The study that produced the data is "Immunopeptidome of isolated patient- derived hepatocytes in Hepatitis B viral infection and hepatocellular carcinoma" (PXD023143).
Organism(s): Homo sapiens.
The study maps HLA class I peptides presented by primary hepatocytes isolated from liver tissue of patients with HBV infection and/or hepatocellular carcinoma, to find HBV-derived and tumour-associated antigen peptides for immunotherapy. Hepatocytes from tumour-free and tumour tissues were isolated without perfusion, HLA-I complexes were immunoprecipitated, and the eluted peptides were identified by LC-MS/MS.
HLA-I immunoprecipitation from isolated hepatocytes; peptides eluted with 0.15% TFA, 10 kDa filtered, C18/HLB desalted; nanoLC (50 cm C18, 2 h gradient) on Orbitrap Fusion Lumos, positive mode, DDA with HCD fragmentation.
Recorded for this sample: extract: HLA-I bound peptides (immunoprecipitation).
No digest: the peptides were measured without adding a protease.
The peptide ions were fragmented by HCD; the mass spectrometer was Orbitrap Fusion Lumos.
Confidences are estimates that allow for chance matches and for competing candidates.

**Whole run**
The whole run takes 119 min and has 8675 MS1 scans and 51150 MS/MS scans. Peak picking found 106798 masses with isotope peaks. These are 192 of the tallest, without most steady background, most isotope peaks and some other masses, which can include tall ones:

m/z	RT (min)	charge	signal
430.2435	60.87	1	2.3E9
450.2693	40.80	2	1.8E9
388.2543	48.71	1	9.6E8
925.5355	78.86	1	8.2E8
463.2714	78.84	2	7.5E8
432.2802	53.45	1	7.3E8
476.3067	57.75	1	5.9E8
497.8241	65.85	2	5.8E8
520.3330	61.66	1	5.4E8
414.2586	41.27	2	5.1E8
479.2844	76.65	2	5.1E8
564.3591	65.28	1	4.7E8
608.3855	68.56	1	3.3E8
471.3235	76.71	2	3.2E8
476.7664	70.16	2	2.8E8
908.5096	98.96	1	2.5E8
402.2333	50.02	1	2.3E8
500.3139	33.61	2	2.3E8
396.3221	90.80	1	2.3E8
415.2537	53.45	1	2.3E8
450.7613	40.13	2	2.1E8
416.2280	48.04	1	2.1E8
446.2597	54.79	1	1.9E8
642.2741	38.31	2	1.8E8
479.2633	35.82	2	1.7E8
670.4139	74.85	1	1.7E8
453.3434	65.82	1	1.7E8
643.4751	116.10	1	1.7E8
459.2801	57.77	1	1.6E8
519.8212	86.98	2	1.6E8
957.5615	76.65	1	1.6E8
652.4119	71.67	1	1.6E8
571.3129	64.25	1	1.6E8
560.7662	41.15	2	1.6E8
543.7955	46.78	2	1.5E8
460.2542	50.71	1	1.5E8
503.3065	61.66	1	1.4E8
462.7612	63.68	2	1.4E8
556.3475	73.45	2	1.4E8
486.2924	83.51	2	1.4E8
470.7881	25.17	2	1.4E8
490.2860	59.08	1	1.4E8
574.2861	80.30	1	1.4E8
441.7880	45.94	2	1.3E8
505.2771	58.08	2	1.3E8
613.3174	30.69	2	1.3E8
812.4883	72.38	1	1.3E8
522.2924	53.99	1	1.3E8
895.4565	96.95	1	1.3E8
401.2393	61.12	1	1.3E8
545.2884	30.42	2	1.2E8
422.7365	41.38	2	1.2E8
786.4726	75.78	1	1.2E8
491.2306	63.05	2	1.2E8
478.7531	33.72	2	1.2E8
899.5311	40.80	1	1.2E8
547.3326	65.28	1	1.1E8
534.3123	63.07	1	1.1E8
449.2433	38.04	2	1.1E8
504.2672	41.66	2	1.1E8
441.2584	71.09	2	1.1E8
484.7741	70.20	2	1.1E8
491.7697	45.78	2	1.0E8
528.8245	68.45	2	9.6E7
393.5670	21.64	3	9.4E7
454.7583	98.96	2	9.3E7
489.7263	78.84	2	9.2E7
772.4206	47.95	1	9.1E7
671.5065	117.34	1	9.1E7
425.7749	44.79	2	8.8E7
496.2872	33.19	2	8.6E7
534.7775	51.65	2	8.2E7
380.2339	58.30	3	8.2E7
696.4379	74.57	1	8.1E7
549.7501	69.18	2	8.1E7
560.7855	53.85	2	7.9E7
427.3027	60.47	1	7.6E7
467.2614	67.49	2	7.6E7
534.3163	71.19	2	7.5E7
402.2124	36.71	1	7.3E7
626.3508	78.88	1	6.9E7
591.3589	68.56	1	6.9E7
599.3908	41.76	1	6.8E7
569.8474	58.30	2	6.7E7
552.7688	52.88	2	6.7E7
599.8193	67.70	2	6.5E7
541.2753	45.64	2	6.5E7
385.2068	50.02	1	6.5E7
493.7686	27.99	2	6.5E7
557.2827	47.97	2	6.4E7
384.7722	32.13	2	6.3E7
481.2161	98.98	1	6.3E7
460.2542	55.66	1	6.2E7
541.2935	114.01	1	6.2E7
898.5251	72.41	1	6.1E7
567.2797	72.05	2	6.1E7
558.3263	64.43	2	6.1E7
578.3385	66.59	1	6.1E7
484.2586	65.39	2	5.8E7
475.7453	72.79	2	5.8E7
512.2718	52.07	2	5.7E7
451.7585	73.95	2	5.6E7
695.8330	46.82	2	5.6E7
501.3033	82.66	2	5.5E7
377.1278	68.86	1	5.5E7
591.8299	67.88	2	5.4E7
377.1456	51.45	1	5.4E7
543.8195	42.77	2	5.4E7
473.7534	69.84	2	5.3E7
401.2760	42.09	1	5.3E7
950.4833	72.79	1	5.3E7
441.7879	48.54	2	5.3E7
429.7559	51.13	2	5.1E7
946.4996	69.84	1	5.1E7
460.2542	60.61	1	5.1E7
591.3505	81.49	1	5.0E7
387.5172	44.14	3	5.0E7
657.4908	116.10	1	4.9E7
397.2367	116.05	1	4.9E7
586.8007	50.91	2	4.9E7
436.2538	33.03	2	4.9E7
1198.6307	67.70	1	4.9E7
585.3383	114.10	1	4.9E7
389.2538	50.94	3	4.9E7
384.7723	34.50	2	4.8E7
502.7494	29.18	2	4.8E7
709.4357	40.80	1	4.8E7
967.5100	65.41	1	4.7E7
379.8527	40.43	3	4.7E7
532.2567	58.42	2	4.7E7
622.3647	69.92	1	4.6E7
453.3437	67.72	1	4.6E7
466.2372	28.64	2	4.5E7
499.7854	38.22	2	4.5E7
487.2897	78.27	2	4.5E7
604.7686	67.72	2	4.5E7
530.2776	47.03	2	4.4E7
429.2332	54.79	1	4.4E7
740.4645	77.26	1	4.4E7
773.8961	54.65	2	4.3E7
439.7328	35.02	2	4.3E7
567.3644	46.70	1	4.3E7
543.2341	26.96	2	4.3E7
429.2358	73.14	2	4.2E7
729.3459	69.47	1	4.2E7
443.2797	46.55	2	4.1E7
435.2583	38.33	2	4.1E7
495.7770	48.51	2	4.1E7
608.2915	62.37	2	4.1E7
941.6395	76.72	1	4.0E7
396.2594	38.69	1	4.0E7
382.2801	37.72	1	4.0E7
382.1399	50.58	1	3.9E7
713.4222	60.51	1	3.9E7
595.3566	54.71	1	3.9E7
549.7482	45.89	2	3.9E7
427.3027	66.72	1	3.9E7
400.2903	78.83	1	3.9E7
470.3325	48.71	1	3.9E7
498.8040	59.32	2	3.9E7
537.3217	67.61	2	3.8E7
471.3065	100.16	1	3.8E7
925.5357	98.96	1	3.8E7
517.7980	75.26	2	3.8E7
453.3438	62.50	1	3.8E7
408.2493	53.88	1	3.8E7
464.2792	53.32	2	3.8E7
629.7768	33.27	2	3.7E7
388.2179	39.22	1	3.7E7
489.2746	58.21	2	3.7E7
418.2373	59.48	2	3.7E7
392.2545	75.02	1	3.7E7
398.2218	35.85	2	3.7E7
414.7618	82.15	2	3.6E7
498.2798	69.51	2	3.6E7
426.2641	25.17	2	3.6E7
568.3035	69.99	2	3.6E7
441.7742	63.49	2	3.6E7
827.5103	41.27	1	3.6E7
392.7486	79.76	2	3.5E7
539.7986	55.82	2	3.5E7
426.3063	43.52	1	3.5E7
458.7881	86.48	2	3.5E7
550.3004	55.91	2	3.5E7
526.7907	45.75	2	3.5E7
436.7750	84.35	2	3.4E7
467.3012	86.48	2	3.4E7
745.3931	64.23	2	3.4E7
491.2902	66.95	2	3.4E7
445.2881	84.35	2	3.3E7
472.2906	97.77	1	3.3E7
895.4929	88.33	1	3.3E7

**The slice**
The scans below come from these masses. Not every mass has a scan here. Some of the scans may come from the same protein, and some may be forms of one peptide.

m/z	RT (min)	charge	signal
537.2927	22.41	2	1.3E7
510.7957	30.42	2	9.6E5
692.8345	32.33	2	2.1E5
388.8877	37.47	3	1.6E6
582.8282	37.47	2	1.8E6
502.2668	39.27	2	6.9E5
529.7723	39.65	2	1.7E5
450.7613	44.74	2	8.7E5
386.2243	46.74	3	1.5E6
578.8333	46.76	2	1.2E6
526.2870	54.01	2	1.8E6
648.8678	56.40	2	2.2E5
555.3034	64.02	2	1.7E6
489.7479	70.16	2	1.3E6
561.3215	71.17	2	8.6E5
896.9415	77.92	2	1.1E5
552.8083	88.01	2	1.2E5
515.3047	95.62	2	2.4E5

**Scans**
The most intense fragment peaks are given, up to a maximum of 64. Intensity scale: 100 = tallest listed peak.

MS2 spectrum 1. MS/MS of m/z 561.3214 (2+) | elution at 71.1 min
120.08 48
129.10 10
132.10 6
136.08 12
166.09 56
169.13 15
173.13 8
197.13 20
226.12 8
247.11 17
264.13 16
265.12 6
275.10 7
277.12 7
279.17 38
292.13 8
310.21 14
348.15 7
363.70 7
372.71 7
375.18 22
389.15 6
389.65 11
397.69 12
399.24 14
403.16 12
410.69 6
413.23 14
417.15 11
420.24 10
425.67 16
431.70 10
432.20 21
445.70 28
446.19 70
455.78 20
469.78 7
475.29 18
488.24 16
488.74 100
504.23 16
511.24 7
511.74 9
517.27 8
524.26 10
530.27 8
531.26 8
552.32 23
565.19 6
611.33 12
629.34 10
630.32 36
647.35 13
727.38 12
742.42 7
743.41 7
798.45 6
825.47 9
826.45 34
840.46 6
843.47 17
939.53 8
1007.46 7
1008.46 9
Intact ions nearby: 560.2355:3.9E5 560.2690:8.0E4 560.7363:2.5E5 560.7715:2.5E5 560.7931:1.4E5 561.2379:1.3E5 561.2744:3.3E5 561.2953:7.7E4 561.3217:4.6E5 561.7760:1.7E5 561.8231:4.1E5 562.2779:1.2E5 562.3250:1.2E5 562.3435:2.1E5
Annotated peaks:
mz,ion
166.09,y1
279.17,y2
475.29,y4
292.13,b2
647.35,b5
372.71,b6++
843.47,b7
275.10,b2-NH3
403.16,b3-NH3
530.27,b4-H2O
629.34,b5-H2O
630.32,b5-NH3
727.38,b6-NH3
363.70,b6-H2O++
825.47,b7-H2O
826.45,b7-NH3
413.23,b7-H2O++
939.53,b8-NH3
469.78,b8-H2O++
264.13,a2
552.32,prec-H2O++
169.13,VP-CO internal
197.13,VP internal
310.21,PVL internal
120.08,immonium F
136.08,immonium Y
Possible identities: {"QYQKVPVLF": "secure"}
From: E3 ubiquitin-protein ligase RNF213 (RNF213, Q63HN8)

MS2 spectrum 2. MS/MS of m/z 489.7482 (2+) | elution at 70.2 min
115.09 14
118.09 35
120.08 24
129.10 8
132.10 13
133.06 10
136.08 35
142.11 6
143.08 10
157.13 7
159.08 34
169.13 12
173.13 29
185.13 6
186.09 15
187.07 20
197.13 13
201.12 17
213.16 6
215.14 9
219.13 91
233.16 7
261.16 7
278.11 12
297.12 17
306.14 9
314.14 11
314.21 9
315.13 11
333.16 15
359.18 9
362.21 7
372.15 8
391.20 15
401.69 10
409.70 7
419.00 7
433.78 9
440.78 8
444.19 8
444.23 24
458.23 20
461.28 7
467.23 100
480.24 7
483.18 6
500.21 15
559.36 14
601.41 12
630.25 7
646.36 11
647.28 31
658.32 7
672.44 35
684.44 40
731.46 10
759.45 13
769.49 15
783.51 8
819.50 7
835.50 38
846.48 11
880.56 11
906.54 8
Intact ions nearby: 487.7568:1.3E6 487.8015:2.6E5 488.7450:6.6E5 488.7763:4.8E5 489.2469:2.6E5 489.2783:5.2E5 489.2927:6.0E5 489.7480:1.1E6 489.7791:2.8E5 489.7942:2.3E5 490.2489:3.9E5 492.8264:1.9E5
Annotated peaks:
mz,ion
118.09,y1
219.13,y2
187.07,b2
315.13,b3
372.15,b4
500.21,b5
647.28,b6
201.12,y2-H2O
314.21,y3-H2O
461.28,y4-H2O
646.36,y6-H2O
297.12,b3-H2O
483.18,b5-NH3
630.25,b6-NH3
159.08,a2
314.14,QGQ internal
333.16,GQF internal
362.21,FLT internal
120.08,immonium F
Possible identities: {"DAQGQFLTV": "secure"}
From: Serine-protein kinase ATM (ATM, Q13315)
Probably co-isolated: AAYLRALSL, 2+, precursor 489.29. Ions: y1 132.10, b2 143.08, b3 306.14, y5 559.36, y6 672.44, b7 759.45, y7 835.50, b8 846.48, y8 906.54

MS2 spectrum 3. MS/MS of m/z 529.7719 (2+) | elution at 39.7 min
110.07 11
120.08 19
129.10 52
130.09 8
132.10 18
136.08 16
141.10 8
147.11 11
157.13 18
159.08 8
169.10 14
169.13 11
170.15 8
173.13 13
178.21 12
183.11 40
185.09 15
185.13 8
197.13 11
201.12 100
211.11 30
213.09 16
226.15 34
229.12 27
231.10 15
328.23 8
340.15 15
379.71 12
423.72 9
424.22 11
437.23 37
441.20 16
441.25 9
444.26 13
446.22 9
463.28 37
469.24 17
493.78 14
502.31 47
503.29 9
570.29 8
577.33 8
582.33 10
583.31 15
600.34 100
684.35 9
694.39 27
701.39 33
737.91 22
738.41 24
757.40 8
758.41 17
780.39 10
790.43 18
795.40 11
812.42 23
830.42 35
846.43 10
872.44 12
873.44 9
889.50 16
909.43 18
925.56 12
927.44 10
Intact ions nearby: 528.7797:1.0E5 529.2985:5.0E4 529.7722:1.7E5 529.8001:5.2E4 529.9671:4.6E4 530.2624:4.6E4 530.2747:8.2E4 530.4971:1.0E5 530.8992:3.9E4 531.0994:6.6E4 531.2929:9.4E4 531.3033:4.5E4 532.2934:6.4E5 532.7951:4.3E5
Annotated peaks:
mz,ion
132.10,y1
503.29,y4
600.34,y5
701.39,y6
830.42,y7
229.12,b2
684.35,b6
927.44,b8
582.33,y5-H2O
583.31,y5-NH3
812.42,y7-H2O
211.11,b2-H2O
340.15,b3-H2O
441.20,b4-H2O
780.39,b7-H2O
909.43,b8-H2O
201.12,a2
441.25,TPKN internal
469.24,PKNE internal
Possible identities: {"EVETPKNEL": "secure"}
From: Desmocollin-3 (DSC3, Q14574), a common contaminant

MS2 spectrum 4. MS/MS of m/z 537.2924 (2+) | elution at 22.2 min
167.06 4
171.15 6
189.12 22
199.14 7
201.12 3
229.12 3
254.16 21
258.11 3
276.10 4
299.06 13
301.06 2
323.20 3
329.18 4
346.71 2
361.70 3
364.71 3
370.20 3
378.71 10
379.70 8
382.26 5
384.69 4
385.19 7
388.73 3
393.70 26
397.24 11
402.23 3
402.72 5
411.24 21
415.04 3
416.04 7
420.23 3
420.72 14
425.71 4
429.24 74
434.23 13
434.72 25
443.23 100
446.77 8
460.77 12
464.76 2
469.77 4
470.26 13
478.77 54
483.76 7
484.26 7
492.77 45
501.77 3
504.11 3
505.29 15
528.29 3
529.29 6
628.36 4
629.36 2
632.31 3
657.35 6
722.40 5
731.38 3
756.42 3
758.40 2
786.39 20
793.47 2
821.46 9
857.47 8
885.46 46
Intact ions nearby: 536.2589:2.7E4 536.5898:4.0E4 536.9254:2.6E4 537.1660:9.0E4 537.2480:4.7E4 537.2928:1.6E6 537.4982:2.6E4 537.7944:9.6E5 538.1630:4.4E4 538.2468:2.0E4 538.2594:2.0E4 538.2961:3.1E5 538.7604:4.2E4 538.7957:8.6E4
Annotated peaks:
mz,ion
189.12,y2
254.16,b2
382.26,b3
529.29,b4
657.35,b5
329.18,b5++
786.39,b6
393.70,b6++
885.46,b7
443.23,b7++
492.77,b8++
756.42,y7-CH4SO
722.40,b6-CH4SO
384.69,b6-H2O++
385.19,b6-NH3++
821.46,b7-CH4SO
434.23,b7-H2O++
434.72,b7-NH3++
483.76,b8-H2O++
484.26,b8-NH3++
629.36,a5
758.40,a6
857.47,a7
505.29,prec-CH4SO++
528.29,prec-H2O++
171.15,VV-CO internal
199.14,VV internal
201.12,EV-CO internal
229.12,EV internal
258.11,QE internal
276.10,M(+15.99)Q internal
Possible identities: {"RPKM(+15.99)QEVVA": "secure"}
From: DNA damage-binding protein 1 (DDB1, Q16531)

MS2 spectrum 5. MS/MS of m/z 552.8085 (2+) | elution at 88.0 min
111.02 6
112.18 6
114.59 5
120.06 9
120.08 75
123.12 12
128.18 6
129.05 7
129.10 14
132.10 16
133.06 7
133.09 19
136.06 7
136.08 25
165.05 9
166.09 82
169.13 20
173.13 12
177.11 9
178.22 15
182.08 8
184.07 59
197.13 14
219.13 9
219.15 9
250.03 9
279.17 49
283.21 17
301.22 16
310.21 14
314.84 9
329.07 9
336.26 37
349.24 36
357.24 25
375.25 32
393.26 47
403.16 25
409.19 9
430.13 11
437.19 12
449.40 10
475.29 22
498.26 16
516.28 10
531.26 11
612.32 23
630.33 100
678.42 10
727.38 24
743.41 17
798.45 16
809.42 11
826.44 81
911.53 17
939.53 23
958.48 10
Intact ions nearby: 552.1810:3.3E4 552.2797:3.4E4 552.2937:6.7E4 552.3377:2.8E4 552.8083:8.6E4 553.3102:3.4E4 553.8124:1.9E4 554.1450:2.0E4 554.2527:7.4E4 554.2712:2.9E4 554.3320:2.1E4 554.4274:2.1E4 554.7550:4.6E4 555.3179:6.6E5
Relative to scan 1, the neutral mass is about 17.03 Da lighter. Recurring here: that scan's y1, y2 and y4. Moved by the same mass: that scan's b5 to 630.33, b7 to 826.44.
Annotated peaks:
mz,ion
166.09,y1
279.17,y2
475.29,y4
403.16,b3
531.26,b4
630.33,b5
727.38,b6
826.44,b7
939.53,b8
612.32,b5-H2O
809.42,b7-NH3
798.45,a7
911.53,a8
169.13,VP-CO internal
197.13,VP internal
310.21,PVL internal
120.08,immonium F
136.08,immonium Y
Possible identities: {"(-17.03)-QYQKVPVLF": "secure"}
From: E3 ubiquitin-protein ligase RNF213 (RNF213, Q63HN8)

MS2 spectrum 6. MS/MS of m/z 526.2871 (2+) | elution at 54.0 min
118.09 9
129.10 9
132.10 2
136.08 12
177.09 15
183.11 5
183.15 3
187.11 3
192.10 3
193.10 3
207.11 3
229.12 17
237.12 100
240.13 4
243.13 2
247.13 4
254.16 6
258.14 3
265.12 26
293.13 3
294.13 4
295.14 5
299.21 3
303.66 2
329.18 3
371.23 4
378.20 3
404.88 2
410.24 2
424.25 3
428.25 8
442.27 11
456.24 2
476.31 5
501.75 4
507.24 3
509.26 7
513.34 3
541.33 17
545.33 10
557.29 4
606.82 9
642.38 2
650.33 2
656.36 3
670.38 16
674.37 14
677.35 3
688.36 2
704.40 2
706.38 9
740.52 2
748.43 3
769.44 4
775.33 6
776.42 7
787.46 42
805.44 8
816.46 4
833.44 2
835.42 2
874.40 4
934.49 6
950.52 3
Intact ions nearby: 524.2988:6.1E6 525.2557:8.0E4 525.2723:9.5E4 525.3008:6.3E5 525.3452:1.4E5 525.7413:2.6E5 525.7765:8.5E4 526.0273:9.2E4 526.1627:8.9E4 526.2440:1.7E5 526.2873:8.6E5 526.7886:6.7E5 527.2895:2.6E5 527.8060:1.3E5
Annotated peaks:
mz,ion
118.09,y1
247.13,y2
545.33,y5
674.37,y6
787.46,y7
950.52,y8
265.12,b2
378.20,b3
507.24,b4
706.38,b6
805.44,b7
934.49,b8
229.12,y2-H2O
656.36,y6-H2O
769.44,y7-H2O
688.36,b6-H2O
237.12,a2
240.13,EK-H2O internal
243.13,LE internal
258.14,EK internal
299.21,KAV internal
329.18,EKA internal
371.23,LEK internal
428.25,EKAV internal
442.27,LEKA internal
136.08,immonium Y
Possible identities: {"TYLEKAVEV": "secure"}
From: Serine-protein kinase ATM (ATM, Q13315)

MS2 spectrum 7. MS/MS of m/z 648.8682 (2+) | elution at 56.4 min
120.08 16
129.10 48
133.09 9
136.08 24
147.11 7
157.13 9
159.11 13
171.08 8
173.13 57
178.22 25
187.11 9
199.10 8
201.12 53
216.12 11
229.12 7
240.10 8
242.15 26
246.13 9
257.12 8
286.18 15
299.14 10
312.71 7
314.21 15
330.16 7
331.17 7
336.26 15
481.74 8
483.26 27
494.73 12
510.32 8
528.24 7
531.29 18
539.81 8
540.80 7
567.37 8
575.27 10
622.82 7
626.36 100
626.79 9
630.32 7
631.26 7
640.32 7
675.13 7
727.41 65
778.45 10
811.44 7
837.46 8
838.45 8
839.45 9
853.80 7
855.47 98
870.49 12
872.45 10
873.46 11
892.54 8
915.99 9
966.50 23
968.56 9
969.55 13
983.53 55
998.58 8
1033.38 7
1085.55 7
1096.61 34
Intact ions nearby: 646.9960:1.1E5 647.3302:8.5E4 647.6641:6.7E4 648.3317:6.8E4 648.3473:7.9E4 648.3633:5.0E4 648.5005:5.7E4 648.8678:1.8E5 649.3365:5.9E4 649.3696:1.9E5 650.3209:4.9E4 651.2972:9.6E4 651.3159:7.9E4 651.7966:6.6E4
Annotated peaks:
mz,ion
286.18,y3
626.36,y6
727.41,y7
855.47,y8
983.53,y9
1096.61,y10
201.12,b2
314.21,b3
837.46,y8-H2O
838.45,y8-NH3
966.50,y9-NH3
483.26,y9-H2O++
539.81,y10-H2O++
173.13,a2
242.15,LQ internal
257.12,QQ internal
Possible identities: {"SILQQTPRSPGL": "secure"}
From: Desmocollin-3 (DSC3, Q14574), a common contaminant

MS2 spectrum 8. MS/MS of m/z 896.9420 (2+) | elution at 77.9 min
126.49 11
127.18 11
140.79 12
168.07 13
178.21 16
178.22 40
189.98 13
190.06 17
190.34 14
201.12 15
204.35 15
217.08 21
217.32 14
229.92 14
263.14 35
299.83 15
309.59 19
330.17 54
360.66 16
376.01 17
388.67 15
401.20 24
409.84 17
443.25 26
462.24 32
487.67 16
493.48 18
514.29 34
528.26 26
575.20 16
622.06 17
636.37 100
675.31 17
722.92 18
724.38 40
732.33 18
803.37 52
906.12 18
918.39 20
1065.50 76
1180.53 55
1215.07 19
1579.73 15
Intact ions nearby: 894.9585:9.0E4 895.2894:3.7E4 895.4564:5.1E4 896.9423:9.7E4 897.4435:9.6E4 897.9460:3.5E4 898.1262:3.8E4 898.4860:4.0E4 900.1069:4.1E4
Annotated peaks:
mz,ion
263.14,y2
528.26,y5
724.38,y7
1065.50,y10
1180.53,y11
217.08,b2
330.17,b3
443.25,b4
514.29,b5
462.24,PVHGA internal
Possible identities: {"TDILAVDPDEPVHGAPF": "secure"}
From: Desmocollin-3 (DSC3, Q14574), a common contaminant

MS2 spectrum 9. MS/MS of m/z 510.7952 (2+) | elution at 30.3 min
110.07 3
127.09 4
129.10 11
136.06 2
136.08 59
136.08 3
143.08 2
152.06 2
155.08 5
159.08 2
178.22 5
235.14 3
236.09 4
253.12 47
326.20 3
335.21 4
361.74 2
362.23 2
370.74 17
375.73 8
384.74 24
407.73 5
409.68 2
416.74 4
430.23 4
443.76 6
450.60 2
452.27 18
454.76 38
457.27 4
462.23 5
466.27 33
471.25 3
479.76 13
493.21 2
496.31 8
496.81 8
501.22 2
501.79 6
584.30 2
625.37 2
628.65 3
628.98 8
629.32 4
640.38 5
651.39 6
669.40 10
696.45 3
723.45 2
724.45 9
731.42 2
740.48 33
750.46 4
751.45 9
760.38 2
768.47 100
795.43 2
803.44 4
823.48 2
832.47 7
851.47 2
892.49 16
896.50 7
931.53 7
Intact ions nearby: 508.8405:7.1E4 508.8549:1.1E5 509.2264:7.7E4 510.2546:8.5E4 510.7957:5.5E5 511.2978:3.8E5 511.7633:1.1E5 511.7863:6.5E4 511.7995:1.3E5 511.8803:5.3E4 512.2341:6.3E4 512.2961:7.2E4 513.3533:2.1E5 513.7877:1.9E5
Annotated peaks:
mz,ion
253.12,y2
892.49,y8
669.40,b6
335.21,b6++
768.47,b7
384.74,b7++
931.53,b8
466.27,b8++
651.39,b6-H2O
326.20,b6-H2O++
750.46,b7-H2O
751.45,b7-NH3
375.73,b7-H2O++
457.27,b8-H2O++
740.48,a7
501.79,prec-H2O++
640.38,PRVSTV internal
136.08,immonium Y
Possible identities: {"KPRVSTVYA": "secure"}
From: Serum paraoxonase/lactonase 3 (PON3, Q15166)

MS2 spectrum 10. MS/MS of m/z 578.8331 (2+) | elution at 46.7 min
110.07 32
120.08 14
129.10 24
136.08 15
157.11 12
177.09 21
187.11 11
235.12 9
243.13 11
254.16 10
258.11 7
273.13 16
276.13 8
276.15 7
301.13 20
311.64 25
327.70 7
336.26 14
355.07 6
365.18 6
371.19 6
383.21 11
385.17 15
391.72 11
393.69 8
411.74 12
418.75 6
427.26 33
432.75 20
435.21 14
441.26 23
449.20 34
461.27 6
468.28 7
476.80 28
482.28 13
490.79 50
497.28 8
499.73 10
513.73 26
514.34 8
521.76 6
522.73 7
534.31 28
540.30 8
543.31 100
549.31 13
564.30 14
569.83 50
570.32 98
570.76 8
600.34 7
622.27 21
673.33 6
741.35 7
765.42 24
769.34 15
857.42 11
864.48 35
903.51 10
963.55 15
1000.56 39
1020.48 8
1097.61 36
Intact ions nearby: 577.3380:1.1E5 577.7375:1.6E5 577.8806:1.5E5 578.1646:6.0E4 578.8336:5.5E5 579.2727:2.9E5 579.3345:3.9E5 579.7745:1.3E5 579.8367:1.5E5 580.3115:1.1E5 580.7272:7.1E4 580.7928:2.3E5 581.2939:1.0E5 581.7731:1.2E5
Annotated peaks:
mz,ion
177.09,y2
276.15,y3
600.34,y6
903.51,y8
1000.56,y9
254.16,b2
327.70,b5++
391.72,b6++
441.26,b7++
490.79,b8++
534.31,b9++
540.30,b4-NH3
765.42,b6-NH3
383.21,b6-NH3++
864.48,b7-NH3
432.75,b7-NH3++
963.55,b8-NH3
482.28,b8-NH3++
569.83,prec-H2O++
570.32,prec-NH3++
187.11,VS internal
120.08,immonium F
Possible identities: {"RPRFPQVVSA": "secure"}
From: Ephrin type-B receptor 4 (EPHB4, P54760)

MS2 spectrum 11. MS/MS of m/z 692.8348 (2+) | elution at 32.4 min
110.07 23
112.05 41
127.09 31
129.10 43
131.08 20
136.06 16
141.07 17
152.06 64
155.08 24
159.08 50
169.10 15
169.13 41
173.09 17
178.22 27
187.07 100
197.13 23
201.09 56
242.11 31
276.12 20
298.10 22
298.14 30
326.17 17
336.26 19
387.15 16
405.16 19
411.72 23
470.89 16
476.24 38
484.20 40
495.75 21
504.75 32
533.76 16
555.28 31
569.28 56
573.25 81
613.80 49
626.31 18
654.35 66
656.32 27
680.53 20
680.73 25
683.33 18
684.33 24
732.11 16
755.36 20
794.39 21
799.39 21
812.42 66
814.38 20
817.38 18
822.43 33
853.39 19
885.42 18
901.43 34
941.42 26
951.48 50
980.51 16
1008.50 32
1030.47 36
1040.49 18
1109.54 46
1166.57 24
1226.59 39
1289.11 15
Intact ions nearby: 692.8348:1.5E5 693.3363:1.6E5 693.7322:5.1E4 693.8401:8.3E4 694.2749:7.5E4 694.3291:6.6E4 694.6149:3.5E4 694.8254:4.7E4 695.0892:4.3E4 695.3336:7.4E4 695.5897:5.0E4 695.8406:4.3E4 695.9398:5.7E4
Annotated peaks:
mz,ion
276.12,y3
405.16,y4
573.25,y6
901.43,y9
1030.47,y10
1226.59,y12
613.80,y12++
159.08,b2
812.42,b8
980.51,b10
1109.54,b11
555.28,b11++
1166.57,b12
201.09,y2-H2O
387.15,y4-H2O
141.07,b2-H2O
131.08,a2
298.14,EAP internal
326.17,PVE internal
484.20,PAEGE internal
654.35,PVEKEA internal
Possible identities: {"ASPVEKEAPAEGEA": "secure"}
From: Myristoylated alanine-rich C-kinase substrate (MARCKS, P29966)

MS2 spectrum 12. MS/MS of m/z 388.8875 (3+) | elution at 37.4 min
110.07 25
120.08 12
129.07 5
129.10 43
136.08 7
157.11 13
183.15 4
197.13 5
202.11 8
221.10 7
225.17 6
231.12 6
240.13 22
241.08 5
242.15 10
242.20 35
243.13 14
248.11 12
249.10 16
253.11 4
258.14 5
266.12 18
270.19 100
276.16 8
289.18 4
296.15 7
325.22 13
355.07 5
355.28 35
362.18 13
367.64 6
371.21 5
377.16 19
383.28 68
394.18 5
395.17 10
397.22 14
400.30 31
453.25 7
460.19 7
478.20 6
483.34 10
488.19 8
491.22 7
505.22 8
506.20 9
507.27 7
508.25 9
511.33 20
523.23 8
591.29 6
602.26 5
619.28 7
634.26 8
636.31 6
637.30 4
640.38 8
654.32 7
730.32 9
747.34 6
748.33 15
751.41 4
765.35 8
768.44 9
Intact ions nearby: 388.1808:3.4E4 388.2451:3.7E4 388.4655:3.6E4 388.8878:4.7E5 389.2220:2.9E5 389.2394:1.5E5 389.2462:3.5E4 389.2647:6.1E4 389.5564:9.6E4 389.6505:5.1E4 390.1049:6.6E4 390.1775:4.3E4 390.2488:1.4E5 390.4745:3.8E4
Annotated peaks:
mz,ion
397.22,y3
654.32,y5
270.19,b2
383.28,b3
511.33,b4
640.38,b5
768.44,b6
453.25,b7++
242.15,y2-H2O
243.13,y2-NH3
507.27,y4-H2O
508.25,y4-NH3
636.31,y5-H2O
637.30,y5-NH3
765.35,y6-NH3
751.41,b6-NH3
242.20,a2
355.28,a3
483.34,a4
266.12,QH internal
377.16,EQH-H2O internal
394.18,QHQ internal
395.17,EQH internal
523.23,QEQH internal
110.07,immonium H
Possible identities: {"RLLQEQHQL": "secure"}
From: E3 ubiquitin-protein ligase RNF213 (RNF213, Q63HN8)

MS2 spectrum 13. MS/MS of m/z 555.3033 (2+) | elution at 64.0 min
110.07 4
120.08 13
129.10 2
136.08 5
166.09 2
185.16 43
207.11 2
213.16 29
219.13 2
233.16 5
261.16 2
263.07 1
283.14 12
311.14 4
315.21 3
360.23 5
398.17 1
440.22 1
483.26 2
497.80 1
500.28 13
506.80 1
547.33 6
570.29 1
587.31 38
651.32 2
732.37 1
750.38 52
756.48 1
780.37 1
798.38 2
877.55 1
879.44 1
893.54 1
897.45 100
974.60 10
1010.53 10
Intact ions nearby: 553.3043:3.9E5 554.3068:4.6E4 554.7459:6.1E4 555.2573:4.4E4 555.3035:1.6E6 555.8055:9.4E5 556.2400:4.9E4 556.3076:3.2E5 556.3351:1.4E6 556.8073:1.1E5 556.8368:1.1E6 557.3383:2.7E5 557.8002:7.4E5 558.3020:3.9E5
Annotated peaks:
mz,ion
500.28,y4
587.31,y5
750.38,y6
897.45,y7
1010.53,y8
213.16,b2
360.23,b3
483.26,y4-NH3
570.29,y5-NH3
732.37,y6-H2O
879.44,y7-H2O
440.22,y7-H2O++
185.16,a2
233.16,LF-CO internal
261.16,LF internal
283.14,FY-CO internal
311.14,FY internal
398.17,FYS internal
120.08,immonium F
136.08,immonium Y
Possible identities: {"VLFYSPREV": "secure"}
From: Serum paraoxonase/lactonase 3 (PON3, Q15166)

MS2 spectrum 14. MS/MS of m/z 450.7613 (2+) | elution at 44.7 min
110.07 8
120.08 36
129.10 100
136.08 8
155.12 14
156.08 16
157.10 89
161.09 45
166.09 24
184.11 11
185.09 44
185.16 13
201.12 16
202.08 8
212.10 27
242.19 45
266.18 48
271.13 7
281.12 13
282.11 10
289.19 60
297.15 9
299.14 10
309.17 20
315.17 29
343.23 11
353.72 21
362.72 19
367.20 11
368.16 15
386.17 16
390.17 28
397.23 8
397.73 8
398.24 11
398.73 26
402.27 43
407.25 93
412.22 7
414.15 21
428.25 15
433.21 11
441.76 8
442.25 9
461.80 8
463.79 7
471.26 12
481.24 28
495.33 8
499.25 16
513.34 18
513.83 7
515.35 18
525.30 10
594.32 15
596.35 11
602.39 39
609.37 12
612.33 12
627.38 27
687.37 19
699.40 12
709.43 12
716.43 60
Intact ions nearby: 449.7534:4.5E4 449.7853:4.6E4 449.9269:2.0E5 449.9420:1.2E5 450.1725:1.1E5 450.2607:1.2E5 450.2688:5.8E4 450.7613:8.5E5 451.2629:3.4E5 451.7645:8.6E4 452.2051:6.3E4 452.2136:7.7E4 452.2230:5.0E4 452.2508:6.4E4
Annotated peaks:
mz,ion
161.09,y2
289.19,y3
402.27,y4
515.35,y5
602.39,y6
716.43,y7
407.25,y8++
185.09,b2
299.14,b3
386.17,b4
499.25,b5
612.33,b6
699.40,y7-NH3
398.24,y8-H2O++
398.73,y8-NH3++
281.12,b3-H2O
282.11,b3-NH3
368.16,b4-H2O
481.24,b5-H2O
594.32,b6-H2O
397.23,b8-H2O++
397.73,b8-NH3++
157.10,a2
471.26,a5
441.76,prec-H2O++
442.25,prec-NH3++
184.11,PN-CO internal
201.12,SI internal
202.08,NS internal
212.10,PN internal
242.19,LK internal
297.15,NSI-H2O internal
315.17,NSI internal
412.22,PNSI internal
428.25,NSIL internal
525.30,PNSIL internal
Possible identities: {"SPNSILKAA": "secure"}
From: Dual specificity protein kinase TTK (TTK, P33981)

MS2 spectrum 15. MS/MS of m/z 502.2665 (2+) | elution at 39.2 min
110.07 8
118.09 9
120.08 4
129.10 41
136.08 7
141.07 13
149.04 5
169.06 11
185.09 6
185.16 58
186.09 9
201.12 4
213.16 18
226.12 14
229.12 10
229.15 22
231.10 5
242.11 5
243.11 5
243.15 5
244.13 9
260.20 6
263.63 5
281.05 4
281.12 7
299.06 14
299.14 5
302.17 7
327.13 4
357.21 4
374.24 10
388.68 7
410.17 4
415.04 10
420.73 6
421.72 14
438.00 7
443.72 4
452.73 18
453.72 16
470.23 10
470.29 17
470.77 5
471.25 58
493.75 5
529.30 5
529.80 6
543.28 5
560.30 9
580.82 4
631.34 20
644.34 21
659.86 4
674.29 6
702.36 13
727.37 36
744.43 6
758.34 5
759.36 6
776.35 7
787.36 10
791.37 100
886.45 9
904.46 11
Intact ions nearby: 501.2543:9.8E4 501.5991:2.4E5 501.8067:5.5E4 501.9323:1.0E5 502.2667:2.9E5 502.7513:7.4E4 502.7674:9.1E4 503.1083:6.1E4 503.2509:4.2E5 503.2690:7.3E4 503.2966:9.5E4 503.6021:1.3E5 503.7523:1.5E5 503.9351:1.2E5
Annotated peaks:
mz,ion
118.09,y1
302.17,y3
529.30,y5
644.34,y6
791.37,y7
904.46,y8
452.73,y8++
213.16,b2
702.36,b6
886.45,b8
443.72,b8++
727.37,y7-CH4SO
420.73,y8-CH4SO++
185.16,a2
493.75,prec-NH3++
Possible identities: {"VIM(+15.99)DRAPSV": "secure"}
From: Zinc finger protein 106 (ZNF106, Q9H2Y7)

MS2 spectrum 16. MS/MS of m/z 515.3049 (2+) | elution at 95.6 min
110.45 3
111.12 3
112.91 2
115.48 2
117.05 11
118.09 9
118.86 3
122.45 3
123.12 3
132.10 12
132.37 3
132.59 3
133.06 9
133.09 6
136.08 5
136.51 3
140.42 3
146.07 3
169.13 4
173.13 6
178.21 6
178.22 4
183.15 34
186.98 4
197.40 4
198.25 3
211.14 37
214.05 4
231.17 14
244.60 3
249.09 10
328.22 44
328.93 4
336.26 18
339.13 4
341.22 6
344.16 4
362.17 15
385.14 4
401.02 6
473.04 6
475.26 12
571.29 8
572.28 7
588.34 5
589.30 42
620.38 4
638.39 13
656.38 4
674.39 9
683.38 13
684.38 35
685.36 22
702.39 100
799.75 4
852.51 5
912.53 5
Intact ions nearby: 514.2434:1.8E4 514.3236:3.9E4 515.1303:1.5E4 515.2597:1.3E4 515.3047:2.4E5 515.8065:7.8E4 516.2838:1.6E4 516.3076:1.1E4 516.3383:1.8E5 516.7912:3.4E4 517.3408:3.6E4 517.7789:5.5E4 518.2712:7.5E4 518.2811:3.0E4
Annotated peaks:
mz,ion
118.09,y1
231.17,y2
328.22,y3
249.09,b2
362.17,b3
475.26,b4
589.30,b5
702.39,b6
344.16,b3-H2O
571.29,b5-H2O
572.28,b5-NH3
638.39,b6-CH4SO
684.38,b6-H2O
685.36,b6-NH3
674.39,a6
183.15,IP-CO internal
211.14,IP internal
341.22,LLN internal
Possible identities: {"TM(+15.99)LLNIPLV": "secure"}
From: E3 ubiquitin-protein ligase RNF213 (RNF213, Q63HN8)

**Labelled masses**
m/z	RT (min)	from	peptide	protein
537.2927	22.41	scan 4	RPKM(+15.99)QEVVA	DDB1
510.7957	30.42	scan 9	KPRVSTVYA	PON3
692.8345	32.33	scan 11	ASPVEKEAPAEGEA	MARCKS
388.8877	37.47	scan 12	RLLQEQHQL	RNF213
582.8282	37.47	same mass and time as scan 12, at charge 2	RLLQEQHQL	RNF213
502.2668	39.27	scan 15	VIM(+15.99)DRAPSV	ZNF106
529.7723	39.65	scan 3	EVETPKNEL	DSC3, a contaminant
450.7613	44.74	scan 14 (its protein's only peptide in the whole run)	SPNSILKAA	TTK (rests on one peptide)
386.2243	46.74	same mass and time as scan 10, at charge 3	RPRFPQVVSA	EPHB4
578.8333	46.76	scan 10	RPRFPQVVSA	EPHB4
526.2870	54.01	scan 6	TYLEKAVEV	ATM
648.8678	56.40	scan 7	SILQQTPRSPGL	DSC3, a contaminant
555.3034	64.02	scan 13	VLFYSPREV	PON3
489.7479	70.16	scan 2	DAQGQFLTV	ATM
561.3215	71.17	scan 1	QYQKVPVLF	RNF213
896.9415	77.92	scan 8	TDILAVDPDEPVHGAPF	DSC3, a contaminant
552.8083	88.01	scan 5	(-17.03)-QYQKVPVLF	RNF213
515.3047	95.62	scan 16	TM(+15.99)LLNIPLV	RNF213

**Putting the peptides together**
- Scans 1, 5, 12 and 16: 3 peptides of E3 ubiquitin-protein ligase RNF213 (RNF213, Q63HN8). These scans cover residues 2046-2054, 3672-3680 and 4648-4656 of its 5207 residues.
- Scans 2 and 6: 2 peptides of Serine-protein kinase ATM (ATM, Q13315). These scans cover residues 1013-1021 and 2359-2367 of its 3056 residues.
- Scans 3, 7 and 8: 3 peptides of Desmocollin-3 (DSC3, Q14574), a common contaminant. These scans cover residues 283-294, 536-544 and 592-608 of its 896 residues.
- Scans 9 and 13: 2 peptides of Serum paraoxonase/lactonase 3 (PON3, Q15166). These scans cover residues 204-212 and 313-321 of its 354 residues.